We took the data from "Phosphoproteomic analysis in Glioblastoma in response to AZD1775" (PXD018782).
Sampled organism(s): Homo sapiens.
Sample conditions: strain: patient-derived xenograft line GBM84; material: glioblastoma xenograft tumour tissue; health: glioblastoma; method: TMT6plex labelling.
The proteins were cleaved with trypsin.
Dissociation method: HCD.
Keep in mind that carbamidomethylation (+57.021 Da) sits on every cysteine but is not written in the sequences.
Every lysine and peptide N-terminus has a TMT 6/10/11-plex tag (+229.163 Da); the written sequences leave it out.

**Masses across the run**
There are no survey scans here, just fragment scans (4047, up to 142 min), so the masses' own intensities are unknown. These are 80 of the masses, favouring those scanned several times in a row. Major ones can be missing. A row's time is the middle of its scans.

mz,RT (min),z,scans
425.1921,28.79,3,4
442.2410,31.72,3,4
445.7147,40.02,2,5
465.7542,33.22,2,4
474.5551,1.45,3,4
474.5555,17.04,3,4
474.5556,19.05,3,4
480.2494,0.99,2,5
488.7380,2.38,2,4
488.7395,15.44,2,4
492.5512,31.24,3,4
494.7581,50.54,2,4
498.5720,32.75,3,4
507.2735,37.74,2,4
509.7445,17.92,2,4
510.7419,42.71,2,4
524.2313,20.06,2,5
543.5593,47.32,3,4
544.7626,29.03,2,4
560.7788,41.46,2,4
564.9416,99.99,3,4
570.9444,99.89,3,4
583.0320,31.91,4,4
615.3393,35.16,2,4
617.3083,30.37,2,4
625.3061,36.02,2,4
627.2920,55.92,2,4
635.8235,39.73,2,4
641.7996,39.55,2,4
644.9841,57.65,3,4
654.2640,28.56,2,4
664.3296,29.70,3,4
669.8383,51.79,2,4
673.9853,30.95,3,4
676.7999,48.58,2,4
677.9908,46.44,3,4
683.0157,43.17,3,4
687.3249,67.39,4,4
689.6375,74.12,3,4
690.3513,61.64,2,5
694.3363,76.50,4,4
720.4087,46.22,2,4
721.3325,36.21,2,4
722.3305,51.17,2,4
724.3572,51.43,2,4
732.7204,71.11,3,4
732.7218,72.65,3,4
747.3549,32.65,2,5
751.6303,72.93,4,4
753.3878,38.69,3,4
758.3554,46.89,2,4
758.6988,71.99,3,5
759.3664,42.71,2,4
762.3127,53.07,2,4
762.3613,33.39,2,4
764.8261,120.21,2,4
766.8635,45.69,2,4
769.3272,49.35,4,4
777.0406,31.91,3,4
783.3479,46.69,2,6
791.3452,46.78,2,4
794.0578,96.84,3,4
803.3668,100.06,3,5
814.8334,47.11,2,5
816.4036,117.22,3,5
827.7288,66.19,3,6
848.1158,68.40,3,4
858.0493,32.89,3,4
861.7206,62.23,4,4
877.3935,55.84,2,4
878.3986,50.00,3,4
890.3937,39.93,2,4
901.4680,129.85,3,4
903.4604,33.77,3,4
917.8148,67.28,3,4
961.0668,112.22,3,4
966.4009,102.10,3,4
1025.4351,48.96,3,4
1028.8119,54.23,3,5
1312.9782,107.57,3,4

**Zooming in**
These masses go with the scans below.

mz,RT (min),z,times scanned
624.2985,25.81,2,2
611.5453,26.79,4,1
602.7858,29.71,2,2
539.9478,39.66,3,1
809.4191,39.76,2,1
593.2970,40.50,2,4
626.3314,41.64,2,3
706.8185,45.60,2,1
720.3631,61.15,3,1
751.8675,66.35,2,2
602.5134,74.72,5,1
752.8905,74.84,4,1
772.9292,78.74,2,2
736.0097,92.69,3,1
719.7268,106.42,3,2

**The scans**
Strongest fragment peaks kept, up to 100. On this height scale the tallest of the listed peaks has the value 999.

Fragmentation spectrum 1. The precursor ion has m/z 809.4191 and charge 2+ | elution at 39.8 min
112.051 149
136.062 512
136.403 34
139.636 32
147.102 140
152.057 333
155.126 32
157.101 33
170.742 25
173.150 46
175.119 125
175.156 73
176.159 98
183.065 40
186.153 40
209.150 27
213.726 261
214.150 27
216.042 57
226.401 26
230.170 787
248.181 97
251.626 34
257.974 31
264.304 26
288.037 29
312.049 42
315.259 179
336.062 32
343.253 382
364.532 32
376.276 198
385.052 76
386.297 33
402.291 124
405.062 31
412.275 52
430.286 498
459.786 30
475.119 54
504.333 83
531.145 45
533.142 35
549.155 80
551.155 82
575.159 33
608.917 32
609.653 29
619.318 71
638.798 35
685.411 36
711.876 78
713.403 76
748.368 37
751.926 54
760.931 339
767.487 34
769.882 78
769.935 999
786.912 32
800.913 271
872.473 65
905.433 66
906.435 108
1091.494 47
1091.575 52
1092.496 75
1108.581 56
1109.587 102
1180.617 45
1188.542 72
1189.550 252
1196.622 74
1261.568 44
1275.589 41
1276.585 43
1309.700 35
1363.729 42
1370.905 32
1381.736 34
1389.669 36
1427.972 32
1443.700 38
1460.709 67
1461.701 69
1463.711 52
Assignments: [(376.276, "y1"), (504.333, "y2"), (905.433, "y5"), (1091.494, "y7"), (1188.542, "y8"), (1275.589, "y9"), (343.253, "b1"), (430.286, "b2"), (713.403, "b5"), (412.275, "b2-18"), (315.259, "a1"), (402.291, "a2"), (685.411, "a5"), (531.145, "internal-ESAY(+79.97)"), (216.042, "imm Y(ph)"), (230.170, "intact tag"), (1276.585, "y9 isotope")]
Rank 1: LSPGESAY(+79.97)QK
Chance of being right: 98%

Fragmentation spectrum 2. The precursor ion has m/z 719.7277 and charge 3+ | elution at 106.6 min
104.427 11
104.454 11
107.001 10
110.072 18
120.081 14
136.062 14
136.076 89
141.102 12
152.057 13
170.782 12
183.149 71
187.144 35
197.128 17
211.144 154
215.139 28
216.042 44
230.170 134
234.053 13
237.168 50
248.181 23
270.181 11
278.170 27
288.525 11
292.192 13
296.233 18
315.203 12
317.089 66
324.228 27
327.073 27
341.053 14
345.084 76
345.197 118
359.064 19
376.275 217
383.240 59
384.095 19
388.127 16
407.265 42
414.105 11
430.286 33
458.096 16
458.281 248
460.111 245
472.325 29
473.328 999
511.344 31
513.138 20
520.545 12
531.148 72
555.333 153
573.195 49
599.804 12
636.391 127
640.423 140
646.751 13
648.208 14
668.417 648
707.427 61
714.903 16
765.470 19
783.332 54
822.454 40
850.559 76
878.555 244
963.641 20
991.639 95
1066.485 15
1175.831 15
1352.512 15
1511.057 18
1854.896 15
Assignments: [(376.275, "y1"), (473.328, "y2"), (237.168, "y2^2+"), (636.391, "y3"), (707.427, "y4"), (822.454, "y5"), (345.197, "b1"), (458.281, "b2"), (555.333, "b3"), (668.417, "b4"), (765.470, "b5"), (878.555, "b6"), (991.639, "b7"), (430.286, "a2"), (640.423, "a4"), (850.559, "a6"), (963.641, "a7"), (183.149, "internal-LP-28"), (187.144, "internal-IT-28"), (197.128, "internal-IT-18"), (211.144, "internal-LP"), (215.139, "internal-IT"), (317.089, "internal-TY(+79.97)-28"), (324.228, "internal-LPI"), (327.073, "internal-TY(+79.97)-18"), (345.084, "internal-TY(+79.97)"), (359.064, "internal-Y(+79.97)D"), (460.111, "internal-TY(+79.97)D"), (531.148, "internal-TY(+79.97)DA"), (573.195, "internal-ITY(+79.97)D"), (783.332, "internal-PLITY(+79.97)D"), (136.076, "imm Y"), (216.042, "imm Y(ph)"), (230.170, "intact tag")]
Rank 1: DLPIPLITY(+79.97)DAYPK
Chance of being right: 90%
Alternatives: DLPIPLIT(+79.97)YDAYPK - 5%
Localization is not certain.

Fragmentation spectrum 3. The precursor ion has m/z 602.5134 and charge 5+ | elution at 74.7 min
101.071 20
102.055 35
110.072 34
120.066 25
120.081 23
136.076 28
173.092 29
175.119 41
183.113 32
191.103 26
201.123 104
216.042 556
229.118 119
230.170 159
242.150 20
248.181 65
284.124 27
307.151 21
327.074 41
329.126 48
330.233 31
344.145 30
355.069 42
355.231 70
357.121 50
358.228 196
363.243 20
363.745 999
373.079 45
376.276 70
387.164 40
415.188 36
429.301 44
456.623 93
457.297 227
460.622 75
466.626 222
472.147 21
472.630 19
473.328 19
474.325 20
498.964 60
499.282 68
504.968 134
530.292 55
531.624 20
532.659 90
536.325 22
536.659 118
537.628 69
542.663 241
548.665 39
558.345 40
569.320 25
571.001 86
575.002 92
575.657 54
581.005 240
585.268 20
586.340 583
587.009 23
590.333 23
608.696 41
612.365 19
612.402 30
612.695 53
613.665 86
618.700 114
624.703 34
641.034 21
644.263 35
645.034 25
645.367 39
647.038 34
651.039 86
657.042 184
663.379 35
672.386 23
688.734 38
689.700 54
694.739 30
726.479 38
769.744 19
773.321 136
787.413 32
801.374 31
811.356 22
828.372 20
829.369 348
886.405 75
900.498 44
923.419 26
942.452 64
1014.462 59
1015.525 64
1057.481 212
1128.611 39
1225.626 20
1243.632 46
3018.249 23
Assignments: [(376.276, "y1"), (726.479, "y4"), (363.745, "y4^2+"), (499.282, "y9^3+"), (537.628, "y10^3+"), (613.665, "y12^3+"), (689.700, "y14^3+"), (358.228, "b1"), (457.297, "b2"), (586.340, "b3"), (829.369, "b4"), (942.452, "b5"), (1057.481, "b6"), (612.402, "y3-17"), (355.231, "y4-17^2+"), (811.356, "b4-18"), (330.233, "a1"), (429.301, "a2"), (558.345, "a3"), (801.374, "a4"), (201.123, "internal-VE-28"), (229.118, "internal-VE"), (329.126, "internal-Y(+79.97)L-28"), (344.145, "internal-DLD"), (355.069, "internal-EY(+79.97)-18"), (357.121, "internal-Y(+79.97)L"), (373.079, "internal-EY(+79.97)"), (472.147, "internal-VEY(+79.97)"), (101.071, "imm Q"), (102.055, "imm E"), (136.076, "imm Y"), (216.042, "imm Y(ph)"), (230.170, "intact tag")]
Rank 1: QVEY(+79.97)LDLDLDS(+79.97)GKSTPPRK
Chance of being right: 45%
Alternatives: QVEY(+79.97)LDLDLDSGKST(+79.97)PPRK - 40%; QVEY(+79.97)LDLDLDSGKS(+79.97)TPPRK - 15%
Localization is not certain.

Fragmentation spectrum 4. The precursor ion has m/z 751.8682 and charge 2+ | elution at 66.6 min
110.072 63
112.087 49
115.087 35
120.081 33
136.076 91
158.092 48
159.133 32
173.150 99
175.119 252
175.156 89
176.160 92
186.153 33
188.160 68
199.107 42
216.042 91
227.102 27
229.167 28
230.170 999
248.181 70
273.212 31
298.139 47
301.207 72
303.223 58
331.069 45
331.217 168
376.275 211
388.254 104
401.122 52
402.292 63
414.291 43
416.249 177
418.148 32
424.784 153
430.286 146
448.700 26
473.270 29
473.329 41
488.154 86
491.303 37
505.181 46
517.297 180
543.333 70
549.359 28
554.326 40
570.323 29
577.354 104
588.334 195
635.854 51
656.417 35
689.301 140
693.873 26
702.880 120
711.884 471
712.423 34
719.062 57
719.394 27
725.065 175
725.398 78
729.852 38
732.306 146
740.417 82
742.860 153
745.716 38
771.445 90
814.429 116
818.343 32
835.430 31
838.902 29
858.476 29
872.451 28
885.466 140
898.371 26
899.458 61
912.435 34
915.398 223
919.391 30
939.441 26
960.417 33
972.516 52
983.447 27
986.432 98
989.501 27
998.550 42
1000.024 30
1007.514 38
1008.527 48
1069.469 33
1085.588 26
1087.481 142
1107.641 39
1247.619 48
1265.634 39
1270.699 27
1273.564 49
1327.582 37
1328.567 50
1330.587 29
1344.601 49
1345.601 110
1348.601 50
Assignments: [(175.119, "y1"), (418.148, "y2"), (505.181, "y3"), (689.301, "y5"), (818.343, "y6"), (915.398, "y7"), (986.432, "y8"), (1087.481, "y9"), (416.249, "b1"), (517.297, "b2"), (588.334, "b3"), (814.429, "b5"), (885.466, "b6"), (998.550, "b7"), (1085.588, "b8"), (158.092, "y1-17"), (401.122, "y2-17"), (488.154, "y3-17"), (898.371, "y7-17"), (1069.469, "y9-18"), (570.323, "b3-18"), (388.254, "a1"), (702.880, "precursor-98^2+"), (742.860, "precursor-18^2+"), (298.139, "internal-APE"), (112.087, "imm R-17"), (136.076, "imm Y"), (216.042, "imm Y(ph)"), (230.170, "intact tag")]
Rank 1: WTAPEAISY(+79.97)R
Chance of being right: 99%

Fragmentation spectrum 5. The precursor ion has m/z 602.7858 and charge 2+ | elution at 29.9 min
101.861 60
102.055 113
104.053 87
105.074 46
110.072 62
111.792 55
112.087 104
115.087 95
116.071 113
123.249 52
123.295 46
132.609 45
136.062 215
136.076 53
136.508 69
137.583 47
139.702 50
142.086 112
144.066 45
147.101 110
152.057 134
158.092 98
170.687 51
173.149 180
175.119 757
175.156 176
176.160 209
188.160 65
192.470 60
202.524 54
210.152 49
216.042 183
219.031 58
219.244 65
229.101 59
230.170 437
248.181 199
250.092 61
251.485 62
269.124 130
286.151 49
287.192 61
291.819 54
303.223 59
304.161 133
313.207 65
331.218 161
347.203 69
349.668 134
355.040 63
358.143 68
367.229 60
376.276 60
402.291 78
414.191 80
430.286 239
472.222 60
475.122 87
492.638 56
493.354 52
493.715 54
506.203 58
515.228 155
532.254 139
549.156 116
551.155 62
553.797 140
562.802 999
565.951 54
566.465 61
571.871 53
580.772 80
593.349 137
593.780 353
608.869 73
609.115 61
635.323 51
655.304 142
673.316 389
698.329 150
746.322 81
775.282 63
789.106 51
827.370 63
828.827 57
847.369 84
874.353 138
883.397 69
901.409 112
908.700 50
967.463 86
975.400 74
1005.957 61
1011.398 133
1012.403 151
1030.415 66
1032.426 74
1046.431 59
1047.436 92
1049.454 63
Assignments: [(175.119, "y1"), (304.161, "y2"), (532.254, "y4"), (775.282, "y5"), (874.353, "y6"), (331.218, "b1"), (430.286, "b2"), (673.316, "b3"), (901.409, "b5"), (158.092, "y1-17"), (286.151, "y2-18"), (515.228, "y4-17"), (655.304, "b3-18"), (883.397, "b5-18"), (303.223, "a1"), (402.291, "a2"), (553.797, "precursor-98^2+"), (593.780, "precursor-18^2+"), (358.143, "internal-PME"), (102.055, "imm E"), (104.053, "imm M"), (112.087, "imm R-17"), (136.076, "imm Y"), (216.042, "imm Y(ph)"), (230.170, "intact tag")]
Rank 1: TVY(+79.97)PMER
Chance of being right: 99%

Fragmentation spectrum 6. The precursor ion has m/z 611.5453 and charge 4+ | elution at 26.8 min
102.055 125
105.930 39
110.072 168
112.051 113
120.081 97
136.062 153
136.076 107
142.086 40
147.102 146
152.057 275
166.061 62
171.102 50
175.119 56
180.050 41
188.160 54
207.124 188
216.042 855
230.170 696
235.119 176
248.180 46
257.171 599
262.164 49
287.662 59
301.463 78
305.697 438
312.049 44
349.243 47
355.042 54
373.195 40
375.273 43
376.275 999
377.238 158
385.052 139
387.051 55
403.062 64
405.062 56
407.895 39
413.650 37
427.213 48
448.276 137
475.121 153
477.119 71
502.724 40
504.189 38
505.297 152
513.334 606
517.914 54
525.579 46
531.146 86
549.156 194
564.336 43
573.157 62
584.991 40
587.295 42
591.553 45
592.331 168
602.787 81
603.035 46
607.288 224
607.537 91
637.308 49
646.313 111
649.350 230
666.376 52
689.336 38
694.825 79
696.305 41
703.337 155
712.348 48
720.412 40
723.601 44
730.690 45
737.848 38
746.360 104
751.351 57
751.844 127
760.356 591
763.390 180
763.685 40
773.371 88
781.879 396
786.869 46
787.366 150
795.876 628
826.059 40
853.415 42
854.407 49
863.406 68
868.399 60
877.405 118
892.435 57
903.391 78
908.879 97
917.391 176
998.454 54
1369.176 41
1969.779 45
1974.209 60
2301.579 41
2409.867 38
Assignments: [(376.275, "y1"), (513.334, "y2"), (257.171, "y2^2+"), (305.697, "y3^2+"), (853.415, "y4"), (427.213, "y4^2+"), (517.914, "y10^3+"), (998.454, "y15^2+"), (377.238, "b1"), (448.276, "b2"), (505.297, "b3"), (592.331, "b4"), (649.350, "b5"), (763.390, "b6"), (892.435, "b7"), (646.313, "b10^2+"), (703.337, "b11^2+"), (760.356, "b12^2+"), (795.876, "b13^2+"), (917.391, "b14^2+"), (746.360, "b6-17"), (637.308, "b10-18^2+"), (694.825, "b11-17^2+"), (751.351, "b12-18^2+"), (751.844, "b12-17^2+"), (786.869, "b13-18^2+"), (787.366, "b13-17^2+"), (908.879, "b14-17^2+"), (349.243, "a1"), (564.336, "a4"), (607.288, "precursor-17^4+"), (207.124, "internal-PH-28"), (235.119, "internal-PH"), (102.055, "imm E"), (110.072, "imm H"), (120.081, "imm F"), (136.076, "imm Y"), (216.042, "imm Y(ph)"), (230.170, "intact tag"), (607.537, "precursor-17^4+ isotope")]
Rank 1: FAGSGNEENRNNAY(+79.97)PHK
Chance of being right: 99%

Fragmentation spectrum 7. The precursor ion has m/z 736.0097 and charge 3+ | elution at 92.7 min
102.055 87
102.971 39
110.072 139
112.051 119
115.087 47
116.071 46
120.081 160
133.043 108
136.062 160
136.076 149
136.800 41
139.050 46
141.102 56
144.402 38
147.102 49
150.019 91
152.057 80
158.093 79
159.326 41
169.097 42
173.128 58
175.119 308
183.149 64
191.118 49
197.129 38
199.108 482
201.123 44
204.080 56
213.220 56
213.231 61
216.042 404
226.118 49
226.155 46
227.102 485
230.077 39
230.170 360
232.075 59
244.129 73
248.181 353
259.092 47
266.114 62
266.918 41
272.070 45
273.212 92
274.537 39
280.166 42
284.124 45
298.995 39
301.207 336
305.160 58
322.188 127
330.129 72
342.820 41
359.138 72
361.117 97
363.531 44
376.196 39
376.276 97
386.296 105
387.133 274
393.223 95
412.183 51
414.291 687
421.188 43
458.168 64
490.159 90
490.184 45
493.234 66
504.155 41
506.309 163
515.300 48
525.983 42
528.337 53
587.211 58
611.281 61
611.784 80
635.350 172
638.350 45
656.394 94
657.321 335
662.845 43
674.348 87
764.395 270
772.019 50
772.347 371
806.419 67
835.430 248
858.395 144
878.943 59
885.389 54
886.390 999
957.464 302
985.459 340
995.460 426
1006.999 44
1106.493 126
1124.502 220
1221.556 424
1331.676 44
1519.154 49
Assignments: [(175.119, "y1"), (322.188, "y2"), (393.223, "y3"), (506.309, "y4"), (635.350, "y5"), (764.395, "y6"), (835.430, "y7"), (995.460, "y8"), (1124.502, "y9"), (1221.556, "y10"), (611.281, "y10^2+"), (301.207, "b1"), (414.291, "b2"), (657.321, "b3"), (772.347, "b4"), (886.390, "b5"), (985.459, "b6"), (158.093, "y1-17"), (305.160, "y2-17"), (376.196, "y3-17"), (1106.493, "y9-18"), (273.212, "a1"), (386.296, "a2"), (858.395, "a5"), (957.464, "a6"), (197.129, "internal-VP"), (199.108, "internal-PE-28"), (204.080, "internal-CA-28"), (227.102, "internal-PE"), (230.077, "internal-DN"), (232.075, "internal-CA"), (259.092, "internal-EE"), (330.129, "internal-AEE"), (361.117, "internal-ECA"), (387.133, "internal-PEC"), (458.168, "internal-PECA"), (490.159, "internal-ECAE"), (587.211, "internal-PECAE"), (102.055, "imm E"), (120.081, "imm F"), (133.043, "imm C(cam)"), (136.076, "imm Y"), (216.042, "imm Y(ph)"), (230.170, "intact tag"), (611.784, "y10^2+ isotope")]
Rank 1: ALY(+79.97)DNVPECAEELAFR
Chance of being right: 99%

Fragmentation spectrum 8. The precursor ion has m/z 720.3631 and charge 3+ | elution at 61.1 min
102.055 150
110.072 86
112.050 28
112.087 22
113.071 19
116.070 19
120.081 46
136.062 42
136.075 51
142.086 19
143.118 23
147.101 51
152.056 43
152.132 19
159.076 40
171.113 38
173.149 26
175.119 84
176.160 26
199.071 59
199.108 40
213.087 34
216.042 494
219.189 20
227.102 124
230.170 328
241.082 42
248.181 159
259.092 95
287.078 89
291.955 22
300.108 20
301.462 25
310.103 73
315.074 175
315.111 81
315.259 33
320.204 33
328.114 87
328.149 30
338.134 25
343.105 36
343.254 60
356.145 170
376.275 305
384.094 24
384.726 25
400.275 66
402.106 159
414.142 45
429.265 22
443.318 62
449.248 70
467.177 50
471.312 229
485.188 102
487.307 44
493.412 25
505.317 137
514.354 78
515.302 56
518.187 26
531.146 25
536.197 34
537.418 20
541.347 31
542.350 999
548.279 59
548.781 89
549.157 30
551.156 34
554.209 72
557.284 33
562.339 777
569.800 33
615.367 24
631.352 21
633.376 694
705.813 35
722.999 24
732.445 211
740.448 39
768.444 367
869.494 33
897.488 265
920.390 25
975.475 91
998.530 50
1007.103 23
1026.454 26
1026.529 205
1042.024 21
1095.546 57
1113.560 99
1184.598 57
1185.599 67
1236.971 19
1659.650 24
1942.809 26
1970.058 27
Assignments: [(376.275, "y1"), (505.317, "y2"), (562.339, "y3"), (633.376, "y4"), (732.445, "y5"), (975.475, "y6"), (343.254, "b1"), (400.275, "b2"), (471.312, "b3"), (542.350, "b4"), (768.444, "b6"), (897.488, "b7"), (1026.529, "b8"), (1113.560, "b9"), (1184.598, "b10"), (487.307, "y2-18"), (615.367, "y4-18"), (1095.546, "b9-18"), (315.259, "a1"), (443.318, "a3"), (514.354, "a4"), (740.448, "a6"), (869.494, "a7"), (998.530, "a8"), (143.118, "internal-VA-28"), (159.076, "internal-SA"), (171.113, "internal-VA"), (199.108, "internal-PE-28"), (227.102, "internal-PE"), (241.082, "internal-EE-18"), (259.092, "internal-EE"), (287.078, "internal-AY(+79.97)-28"), (315.074, "internal-AY(+79.97)"), (315.111, "internal-Y(+79.97)V-28"), (338.134, "internal-PEE-18"), (343.105, "internal-Y(+79.97)V"), (356.145, "internal-PEE"), (384.094, "internal-SAY(+79.97)-18"), (402.106, "internal-SAY(+79.97)"), (414.142, "internal-AY(+79.97)V"), (485.188, "internal-PEEE"), (531.146, "internal-ESAY(+79.97)"), (102.055, "imm E"), (136.075, "imm Y"), (216.042, "imm Y(ph)"), (230.170, "intact tag"), (1185.599, "b10 isotope")]
Rank 1: LGAAPEEESAY(+79.97)VAGEK
Chance of being right: 99%

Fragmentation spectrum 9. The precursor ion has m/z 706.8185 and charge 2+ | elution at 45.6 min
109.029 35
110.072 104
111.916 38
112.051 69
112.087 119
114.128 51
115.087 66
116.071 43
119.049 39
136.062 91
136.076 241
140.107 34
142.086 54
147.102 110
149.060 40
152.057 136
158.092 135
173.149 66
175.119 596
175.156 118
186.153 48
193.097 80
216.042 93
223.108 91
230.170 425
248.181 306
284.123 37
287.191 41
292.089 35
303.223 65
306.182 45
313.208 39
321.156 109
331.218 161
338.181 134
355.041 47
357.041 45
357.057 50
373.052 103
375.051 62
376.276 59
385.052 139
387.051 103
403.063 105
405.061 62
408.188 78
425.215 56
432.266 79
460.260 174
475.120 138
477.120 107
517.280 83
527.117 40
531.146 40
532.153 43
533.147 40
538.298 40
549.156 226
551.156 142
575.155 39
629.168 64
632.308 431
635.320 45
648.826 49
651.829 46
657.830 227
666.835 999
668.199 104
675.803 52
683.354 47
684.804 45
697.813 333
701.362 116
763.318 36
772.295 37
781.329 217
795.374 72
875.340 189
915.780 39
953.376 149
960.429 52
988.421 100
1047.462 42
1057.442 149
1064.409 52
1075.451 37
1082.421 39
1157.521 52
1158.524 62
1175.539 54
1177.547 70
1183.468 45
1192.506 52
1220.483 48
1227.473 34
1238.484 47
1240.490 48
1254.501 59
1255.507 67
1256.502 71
Assignments: [(175.119, "y1"), (338.181, "y2"), (425.215, "y3"), (538.298, "y4"), (781.329, "y5"), (287.191, "b1"), (632.308, "b4"), (875.340, "b5"), (988.421, "b6"), (1075.451, "b7"), (158.092, "y1-17"), (321.156, "y2-17"), (408.188, "y3-17"), (763.318, "y5-18"), (1057.442, "b7-18"), (1220.483, "b8-18"), (960.429, "a6"), (1047.462, "a7"), (657.830, "precursor-98^2+"), (697.813, "precursor-18^2+"), (112.087, "imm R-17"), (136.076, "imm Y"), (216.042, "imm Y(ph)"), (230.170, "intact tag")]
Rank 1: GCGQY(+79.97)ISYR
Chance of being right: 99%

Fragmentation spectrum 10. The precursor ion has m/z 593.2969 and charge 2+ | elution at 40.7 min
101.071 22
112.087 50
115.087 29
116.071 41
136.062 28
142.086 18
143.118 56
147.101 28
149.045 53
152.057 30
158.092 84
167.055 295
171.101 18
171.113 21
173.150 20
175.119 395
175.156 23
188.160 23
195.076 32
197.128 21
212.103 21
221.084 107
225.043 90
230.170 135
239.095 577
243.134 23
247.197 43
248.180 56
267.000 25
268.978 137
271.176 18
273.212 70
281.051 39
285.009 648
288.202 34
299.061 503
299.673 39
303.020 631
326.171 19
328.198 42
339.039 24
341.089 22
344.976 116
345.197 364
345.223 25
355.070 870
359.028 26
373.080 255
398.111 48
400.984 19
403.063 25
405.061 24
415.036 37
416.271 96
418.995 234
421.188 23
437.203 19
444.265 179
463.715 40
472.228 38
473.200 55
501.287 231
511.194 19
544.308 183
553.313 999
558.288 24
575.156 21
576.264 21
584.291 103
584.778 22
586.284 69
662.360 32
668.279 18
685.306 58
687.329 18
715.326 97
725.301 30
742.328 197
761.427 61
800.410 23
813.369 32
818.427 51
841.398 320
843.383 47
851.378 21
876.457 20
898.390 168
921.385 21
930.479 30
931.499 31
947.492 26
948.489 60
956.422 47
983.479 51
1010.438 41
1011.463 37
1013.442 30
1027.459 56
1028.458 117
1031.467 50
Assignments: [(175.119, "y1"), (288.202, "y2"), (345.223, "y3"), (685.306, "y5"), (742.328, "y6"), (841.398, "y7"), (345.197, "b1"), (444.265, "b2"), (501.287, "b3"), (898.390, "b6"), (158.092, "y1-17"), (271.176, "y2-17"), (328.198, "y3-17"), (668.279, "y5-17"), (725.301, "y6-17"), (416.271, "a2"), (544.308, "precursor-98^2+"), (584.291, "precursor-18^2+"), (584.778, "precursor-17^2+"), (398.111, "internal-GPY(+79.97)"), (511.194, "internal-PY(+79.97)GI"), (112.087, "imm R-17"), (230.170, "intact tag")]
Rank 1: DVGPY(+79.97)GIR
Chance of being right: 99%

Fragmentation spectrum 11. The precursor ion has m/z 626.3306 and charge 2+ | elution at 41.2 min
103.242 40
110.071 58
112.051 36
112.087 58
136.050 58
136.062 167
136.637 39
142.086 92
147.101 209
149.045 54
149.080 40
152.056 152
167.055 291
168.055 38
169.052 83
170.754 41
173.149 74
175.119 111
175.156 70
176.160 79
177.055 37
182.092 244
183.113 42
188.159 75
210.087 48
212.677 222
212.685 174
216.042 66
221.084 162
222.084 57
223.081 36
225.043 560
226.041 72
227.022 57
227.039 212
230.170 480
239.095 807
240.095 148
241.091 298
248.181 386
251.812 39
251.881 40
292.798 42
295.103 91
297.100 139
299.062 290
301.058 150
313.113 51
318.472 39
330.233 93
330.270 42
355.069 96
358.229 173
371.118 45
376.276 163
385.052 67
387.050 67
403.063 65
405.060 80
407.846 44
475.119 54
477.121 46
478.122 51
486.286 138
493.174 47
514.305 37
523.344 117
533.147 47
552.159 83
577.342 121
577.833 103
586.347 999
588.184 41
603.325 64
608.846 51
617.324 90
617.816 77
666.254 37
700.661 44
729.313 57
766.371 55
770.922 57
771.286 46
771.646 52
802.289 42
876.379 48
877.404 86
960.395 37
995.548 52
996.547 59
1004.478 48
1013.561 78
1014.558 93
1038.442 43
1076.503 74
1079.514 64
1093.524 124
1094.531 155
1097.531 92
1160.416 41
Assignments: no assignments
Rank 1: unknown

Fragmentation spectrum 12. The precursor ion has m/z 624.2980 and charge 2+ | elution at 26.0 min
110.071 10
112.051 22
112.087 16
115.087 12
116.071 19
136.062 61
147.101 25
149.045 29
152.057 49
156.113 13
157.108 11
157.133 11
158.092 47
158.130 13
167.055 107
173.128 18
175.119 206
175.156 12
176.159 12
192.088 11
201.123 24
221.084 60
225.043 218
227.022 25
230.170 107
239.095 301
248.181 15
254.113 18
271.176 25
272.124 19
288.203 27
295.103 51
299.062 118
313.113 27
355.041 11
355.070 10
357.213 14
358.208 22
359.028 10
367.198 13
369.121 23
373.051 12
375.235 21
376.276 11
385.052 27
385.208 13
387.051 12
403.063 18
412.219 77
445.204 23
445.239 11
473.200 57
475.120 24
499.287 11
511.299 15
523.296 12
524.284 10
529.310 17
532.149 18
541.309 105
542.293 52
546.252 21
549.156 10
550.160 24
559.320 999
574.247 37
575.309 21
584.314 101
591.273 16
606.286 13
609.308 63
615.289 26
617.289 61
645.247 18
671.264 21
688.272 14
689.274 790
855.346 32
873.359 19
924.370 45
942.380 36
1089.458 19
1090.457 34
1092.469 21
Assignments: [(175.119, "y1"), (288.203, "y2"), (375.235, "y3"), (559.320, "y5"), (473.200, "b1"), (574.247, "b2"), (689.274, "b3"), (873.359, "b5"), (157.108, "y1-18"), (158.092, "y1-17"), (271.176, "y2-17"), (358.208, "y3-17"), (445.239, "y4-17"), (541.309, "y5-18"), (542.293, "y5-17"), (671.264, "b3-18"), (855.346, "b5-18"), (942.380, "b6-18"), (445.204, "a1"), (546.252, "a2"), (575.309, "precursor-98^2+"), (615.289, "precursor-18^2+"), (173.128, "internal-SL-28"), (201.123, "internal-SL"), (254.113, "internal-PSS-18"), (272.124, "internal-PSS"), (385.208, "internal-PSSL"), (112.087, "imm R-17"), (230.170, "intact tag")]
Rank 1: Y(+79.97)TDPSSLR
Chance of being right: 99%

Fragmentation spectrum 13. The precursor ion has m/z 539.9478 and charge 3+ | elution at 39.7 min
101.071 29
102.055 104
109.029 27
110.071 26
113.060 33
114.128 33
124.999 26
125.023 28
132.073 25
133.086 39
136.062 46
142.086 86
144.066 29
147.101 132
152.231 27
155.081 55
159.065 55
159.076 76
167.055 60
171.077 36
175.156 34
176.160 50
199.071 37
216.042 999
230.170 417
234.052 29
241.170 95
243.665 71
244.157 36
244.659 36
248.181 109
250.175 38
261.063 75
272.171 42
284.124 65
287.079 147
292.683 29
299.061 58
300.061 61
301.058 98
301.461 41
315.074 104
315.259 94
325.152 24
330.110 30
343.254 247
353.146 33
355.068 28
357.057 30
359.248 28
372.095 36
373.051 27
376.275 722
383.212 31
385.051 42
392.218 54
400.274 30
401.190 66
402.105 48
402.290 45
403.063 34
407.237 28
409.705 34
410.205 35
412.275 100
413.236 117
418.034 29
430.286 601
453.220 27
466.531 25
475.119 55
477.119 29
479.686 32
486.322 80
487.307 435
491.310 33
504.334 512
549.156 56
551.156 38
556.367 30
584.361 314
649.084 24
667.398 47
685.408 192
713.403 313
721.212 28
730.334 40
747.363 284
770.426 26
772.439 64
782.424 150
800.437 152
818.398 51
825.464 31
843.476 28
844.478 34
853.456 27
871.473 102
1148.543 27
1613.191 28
Same neutral mass as scan 1, in a different charge state and at about the same time. Recurring here: scan 1's b1, b2, b5, y1 and y2.
Assignments: [(376.275, "y1"), (504.334, "y2"), (747.363, "y3"), (818.398, "y4"), (409.705, "y4^2+"), (453.220, "y5^2+"), (343.254, "b1"), (430.286, "b2"), (584.361, "b4"), (713.403, "b5"), (800.437, "b6"), (871.473, "b7"), (359.248, "y1-17"), (486.322, "y2-18"), (487.307, "y2-17"), (244.157, "y2-17^2+"), (730.334, "y3-17"), (401.190, "y4-17^2+"), (412.275, "b2-18"), (782.424, "b6-18"), (853.456, "b7-18"), (315.259, "a1"), (402.290, "a2"), (556.367, "a4"), (685.408, "a5"), (772.439, "a6"), (843.476, "a7"), (155.081, "internal-PG"), (159.076, "internal-SA"), (284.124, "internal-PGE"), (287.079, "internal-AY(+79.97)-28"), (315.074, "internal-AY(+79.97)"), (372.095, "internal-Y(+79.97)Q"), (402.105, "internal-SAY(+79.97)"), (101.071, "imm Q"), (102.055, "imm E"), (216.042, "imm Y(ph)"), (230.170, "intact tag"), (410.205, "y4^2+ isotope")]
Rank 1: LSPGESAY(+79.97)QK
Chance of being right: 99%

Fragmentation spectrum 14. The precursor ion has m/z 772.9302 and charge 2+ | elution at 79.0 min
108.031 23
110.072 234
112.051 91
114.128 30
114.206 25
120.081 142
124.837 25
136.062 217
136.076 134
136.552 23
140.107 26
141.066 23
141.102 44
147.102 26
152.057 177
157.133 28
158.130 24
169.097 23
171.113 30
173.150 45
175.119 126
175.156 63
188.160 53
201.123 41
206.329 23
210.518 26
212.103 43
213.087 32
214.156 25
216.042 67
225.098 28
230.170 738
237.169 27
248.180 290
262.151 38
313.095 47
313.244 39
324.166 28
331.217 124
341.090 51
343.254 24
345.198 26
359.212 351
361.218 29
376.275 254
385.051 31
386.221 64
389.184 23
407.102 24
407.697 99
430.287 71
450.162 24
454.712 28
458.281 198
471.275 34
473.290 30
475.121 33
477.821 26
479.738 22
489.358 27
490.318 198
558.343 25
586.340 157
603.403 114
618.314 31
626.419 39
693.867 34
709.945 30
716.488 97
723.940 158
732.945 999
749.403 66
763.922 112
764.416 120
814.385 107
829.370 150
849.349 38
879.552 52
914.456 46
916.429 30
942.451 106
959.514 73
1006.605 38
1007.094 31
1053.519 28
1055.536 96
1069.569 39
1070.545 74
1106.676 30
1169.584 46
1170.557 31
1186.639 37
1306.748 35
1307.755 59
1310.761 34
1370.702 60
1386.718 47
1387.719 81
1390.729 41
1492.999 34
Assignments: [(376.275, "y1"), (490.318, "y2"), (603.403, "y3"), (716.488, "y4"), (959.514, "y5"), (1186.639, "y7"), (359.212, "b1"), (458.281, "b2"), (586.340, "b3"), (829.370, "b4"), (942.451, "b5"), (1055.536, "b6"), (1169.584, "b7"), (473.290, "y2-17"), (1070.545, "y6-17"), (331.217, "a1"), (430.287, "a2"), (558.343, "a3"), (914.456, "a5"), (723.940, "precursor-98^2+"), (763.922, "precursor-18^2+"), (764.416, "precursor-17^2+"), (136.076, "imm Y"), (216.042, "imm Y(ph)"), (230.170, "intact tag")]
Rank 1: EVQY(+79.97)LLNK
Chance of being right: 99%

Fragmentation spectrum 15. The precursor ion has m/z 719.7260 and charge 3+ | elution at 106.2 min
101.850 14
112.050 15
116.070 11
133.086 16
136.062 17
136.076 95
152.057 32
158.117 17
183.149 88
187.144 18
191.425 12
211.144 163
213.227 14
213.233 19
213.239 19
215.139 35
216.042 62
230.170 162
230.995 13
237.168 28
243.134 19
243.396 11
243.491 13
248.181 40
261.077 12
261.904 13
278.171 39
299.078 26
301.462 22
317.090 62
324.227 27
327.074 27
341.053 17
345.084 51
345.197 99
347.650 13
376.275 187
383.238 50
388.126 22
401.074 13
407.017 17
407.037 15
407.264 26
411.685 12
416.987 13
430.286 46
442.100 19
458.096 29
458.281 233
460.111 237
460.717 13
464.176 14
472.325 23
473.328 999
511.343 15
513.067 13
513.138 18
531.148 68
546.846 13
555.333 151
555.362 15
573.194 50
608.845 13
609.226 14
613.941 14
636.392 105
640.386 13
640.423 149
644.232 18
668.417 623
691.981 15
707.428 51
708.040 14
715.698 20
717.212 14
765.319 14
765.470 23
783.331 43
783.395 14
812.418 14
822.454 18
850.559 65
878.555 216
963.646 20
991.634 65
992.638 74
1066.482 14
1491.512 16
Same precursor as scan 2 and at about the same time. Recurring here: scan 2's b6, b7, y1, y2, y2^2+, y3, y4 and y5.
Assignments: [(376.275, "y1"), (473.328, "y2"), (237.168, "y2^2+"), (636.392, "y3"), (707.428, "y4"), (822.454, "y5"), (345.197, "b1"), (458.281, "b2"), (555.333, "b3"), (668.417, "b4"), (765.470, "b5"), (878.555, "b6"), (991.634, "b7"), (430.286, "a2"), (640.423, "a4"), (850.559, "a6"), (963.646, "a7"), (183.149, "internal-LP-28"), (187.144, "internal-IT-28"), (211.144, "internal-LP"), (215.139, "internal-IT"), (317.090, "internal-TY(+79.97)-28"), (324.227, "internal-LPI"), (327.074, "internal-TY(+79.97)-18"), (345.084, "internal-TY(+79.97)"), (442.100, "internal-TY(+79.97)D-18"), (460.111, "internal-TY(+79.97)D"), (531.148, "internal-TY(+79.97)DA"), (573.194, "internal-ITY(+79.97)D"), (783.331, "internal-PLITY(+79.97)D"), (136.076, "imm Y"), (216.042, "imm Y(ph)"), (230.170, "intact tag"), (992.638, "b7 isotope")]
Rank 1: DLPIPLITY(+79.97)DAYPK
Chance of being right: 98%

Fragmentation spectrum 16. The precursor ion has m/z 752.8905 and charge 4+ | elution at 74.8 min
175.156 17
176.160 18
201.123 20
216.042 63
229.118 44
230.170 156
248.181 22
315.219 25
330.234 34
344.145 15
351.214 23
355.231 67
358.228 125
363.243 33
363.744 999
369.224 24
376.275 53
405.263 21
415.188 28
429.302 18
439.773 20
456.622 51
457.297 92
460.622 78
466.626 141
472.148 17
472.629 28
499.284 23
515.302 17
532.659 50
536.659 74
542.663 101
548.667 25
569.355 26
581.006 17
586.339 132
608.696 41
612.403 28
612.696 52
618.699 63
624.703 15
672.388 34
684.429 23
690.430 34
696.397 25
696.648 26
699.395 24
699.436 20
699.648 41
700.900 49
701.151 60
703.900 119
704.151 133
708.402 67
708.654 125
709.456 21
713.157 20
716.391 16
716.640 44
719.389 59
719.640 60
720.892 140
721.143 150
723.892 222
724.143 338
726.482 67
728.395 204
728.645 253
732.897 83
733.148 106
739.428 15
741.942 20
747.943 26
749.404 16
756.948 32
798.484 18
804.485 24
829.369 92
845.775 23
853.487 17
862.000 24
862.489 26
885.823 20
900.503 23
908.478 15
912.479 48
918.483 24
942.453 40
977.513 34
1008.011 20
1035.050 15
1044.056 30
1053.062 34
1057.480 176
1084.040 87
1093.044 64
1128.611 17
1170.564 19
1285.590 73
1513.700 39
Assignments: [(376.275, "y1"), (315.219, "y3^2+"), (726.482, "y4"), (363.744, "y4^2+"), (499.284, "y9^3+"), (358.228, "b1"), (457.297, "b2"), (586.339, "b3"), (829.369, "b4"), (942.453, "b5"), (1057.480, "b6"), (1170.564, "b7"), (1285.590, "b8"), (1513.700, "b10"), (1008.011, "b13^2+"), (612.403, "y3-17"), (709.456, "y4-17"), (355.231, "y4-17^2+"), (405.263, "y5-98^2+"), (696.397, "y8-17^2+"), (699.436, "y9-98^2+"), (756.948, "y10-98^2+"), (1093.044, "b15-98^2+"), (330.234, "a1"), (429.302, "a2"), (728.395, "precursor-98^4+"), (344.145, "internal-DLD"), (351.214, "internal-PPR"), (472.148, "internal-VEY(+79.97)"), (216.042, "imm Y(ph)"), (230.170, "intact tag"), (728.645, "precursor-98^4+ isotope")]
Rank 1: QVEY(+79.97)LDLDLDSGKST(+79.97)PPRK
Chance of being right: 90%
Alternatives: QVEY(+79.97)LDLDLDSGKS(+79.97)TPPRK - 5%
Localization is not certain.

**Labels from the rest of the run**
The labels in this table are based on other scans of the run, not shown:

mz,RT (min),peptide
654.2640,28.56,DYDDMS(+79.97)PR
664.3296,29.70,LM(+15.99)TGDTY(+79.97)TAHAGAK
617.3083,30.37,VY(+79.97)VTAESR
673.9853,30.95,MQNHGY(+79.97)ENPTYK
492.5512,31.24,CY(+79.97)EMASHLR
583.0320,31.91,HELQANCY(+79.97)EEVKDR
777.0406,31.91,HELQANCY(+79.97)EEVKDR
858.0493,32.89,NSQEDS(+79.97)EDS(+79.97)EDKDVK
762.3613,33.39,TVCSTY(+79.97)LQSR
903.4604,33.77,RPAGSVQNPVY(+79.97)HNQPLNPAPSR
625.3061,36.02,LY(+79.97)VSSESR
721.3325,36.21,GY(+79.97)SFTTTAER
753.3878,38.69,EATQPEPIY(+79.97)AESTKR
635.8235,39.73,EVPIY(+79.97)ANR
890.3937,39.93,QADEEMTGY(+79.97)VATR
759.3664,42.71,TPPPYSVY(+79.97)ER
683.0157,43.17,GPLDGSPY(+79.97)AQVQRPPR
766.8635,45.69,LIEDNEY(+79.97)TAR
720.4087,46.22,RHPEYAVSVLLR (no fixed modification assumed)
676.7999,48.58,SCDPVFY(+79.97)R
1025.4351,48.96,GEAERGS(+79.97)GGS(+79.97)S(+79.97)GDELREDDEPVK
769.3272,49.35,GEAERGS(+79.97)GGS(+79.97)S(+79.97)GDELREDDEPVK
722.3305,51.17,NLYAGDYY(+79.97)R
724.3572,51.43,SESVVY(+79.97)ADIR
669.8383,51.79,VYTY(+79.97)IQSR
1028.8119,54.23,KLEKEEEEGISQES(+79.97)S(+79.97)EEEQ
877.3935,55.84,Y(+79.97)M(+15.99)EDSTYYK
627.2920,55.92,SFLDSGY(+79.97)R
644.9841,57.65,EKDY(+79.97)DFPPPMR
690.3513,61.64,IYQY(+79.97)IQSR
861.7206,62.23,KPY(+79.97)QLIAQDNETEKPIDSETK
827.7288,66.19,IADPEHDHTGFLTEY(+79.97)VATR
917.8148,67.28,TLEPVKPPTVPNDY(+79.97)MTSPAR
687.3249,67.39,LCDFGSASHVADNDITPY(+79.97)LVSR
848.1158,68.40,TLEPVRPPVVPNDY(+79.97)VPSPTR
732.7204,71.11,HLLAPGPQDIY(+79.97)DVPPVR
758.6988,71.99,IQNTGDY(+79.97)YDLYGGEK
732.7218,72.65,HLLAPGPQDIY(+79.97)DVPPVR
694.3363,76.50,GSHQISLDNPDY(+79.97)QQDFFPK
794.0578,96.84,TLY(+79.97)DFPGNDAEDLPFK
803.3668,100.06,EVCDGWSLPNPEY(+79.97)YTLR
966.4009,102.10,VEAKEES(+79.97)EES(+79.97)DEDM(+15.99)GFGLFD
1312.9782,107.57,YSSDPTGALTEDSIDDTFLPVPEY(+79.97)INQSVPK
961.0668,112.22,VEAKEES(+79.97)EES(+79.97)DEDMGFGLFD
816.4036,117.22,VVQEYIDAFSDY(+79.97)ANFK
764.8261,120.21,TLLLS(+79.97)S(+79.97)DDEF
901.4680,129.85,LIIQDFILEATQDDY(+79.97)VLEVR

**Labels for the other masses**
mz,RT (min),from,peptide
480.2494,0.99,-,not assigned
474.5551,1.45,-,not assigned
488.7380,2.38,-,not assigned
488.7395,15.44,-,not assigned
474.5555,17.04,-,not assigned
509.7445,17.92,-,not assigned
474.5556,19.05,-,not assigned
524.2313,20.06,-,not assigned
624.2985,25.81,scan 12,Y(+79.97)TDPSSLR
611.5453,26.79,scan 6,FAGSGNEENRNNAY(+79.97)PHK
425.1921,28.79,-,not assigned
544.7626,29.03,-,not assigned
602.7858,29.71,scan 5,TVY(+79.97)PMER
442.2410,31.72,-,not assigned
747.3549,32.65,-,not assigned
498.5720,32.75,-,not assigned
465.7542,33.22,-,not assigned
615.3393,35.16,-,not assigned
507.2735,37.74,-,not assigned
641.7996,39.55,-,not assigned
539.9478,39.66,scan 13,LSPGESAY(+79.97)QK
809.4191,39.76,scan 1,LSPGESAY(+79.97)QK
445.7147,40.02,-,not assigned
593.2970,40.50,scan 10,DVGPY(+79.97)GIR
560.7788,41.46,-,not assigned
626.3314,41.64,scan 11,not assigned
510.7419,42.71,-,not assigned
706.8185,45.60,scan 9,GCGQY(+79.97)ISYR
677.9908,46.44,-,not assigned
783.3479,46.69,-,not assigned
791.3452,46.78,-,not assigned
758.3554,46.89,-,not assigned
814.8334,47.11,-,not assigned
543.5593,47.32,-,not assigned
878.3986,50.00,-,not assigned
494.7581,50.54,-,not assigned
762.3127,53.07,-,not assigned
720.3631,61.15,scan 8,LGAAPEEESAY(+79.97)VAGEK
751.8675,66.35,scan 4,WTAPEAISY(+79.97)R
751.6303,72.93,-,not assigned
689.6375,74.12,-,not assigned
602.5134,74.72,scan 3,QVEY(+79.97)LDLDLDS(+79.97)GKSTPPRK (site uncertain)
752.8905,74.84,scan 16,QVEY(+79.97)LDLDLDSGKST(+79.97)PPRK (site uncertain)
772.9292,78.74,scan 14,EVQY(+79.97)LLNK
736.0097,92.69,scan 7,ALY(+79.97)DNVPECAEELAFR
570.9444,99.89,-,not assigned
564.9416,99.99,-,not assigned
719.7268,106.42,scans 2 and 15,DLPIPLITY(+79.97)DAYPK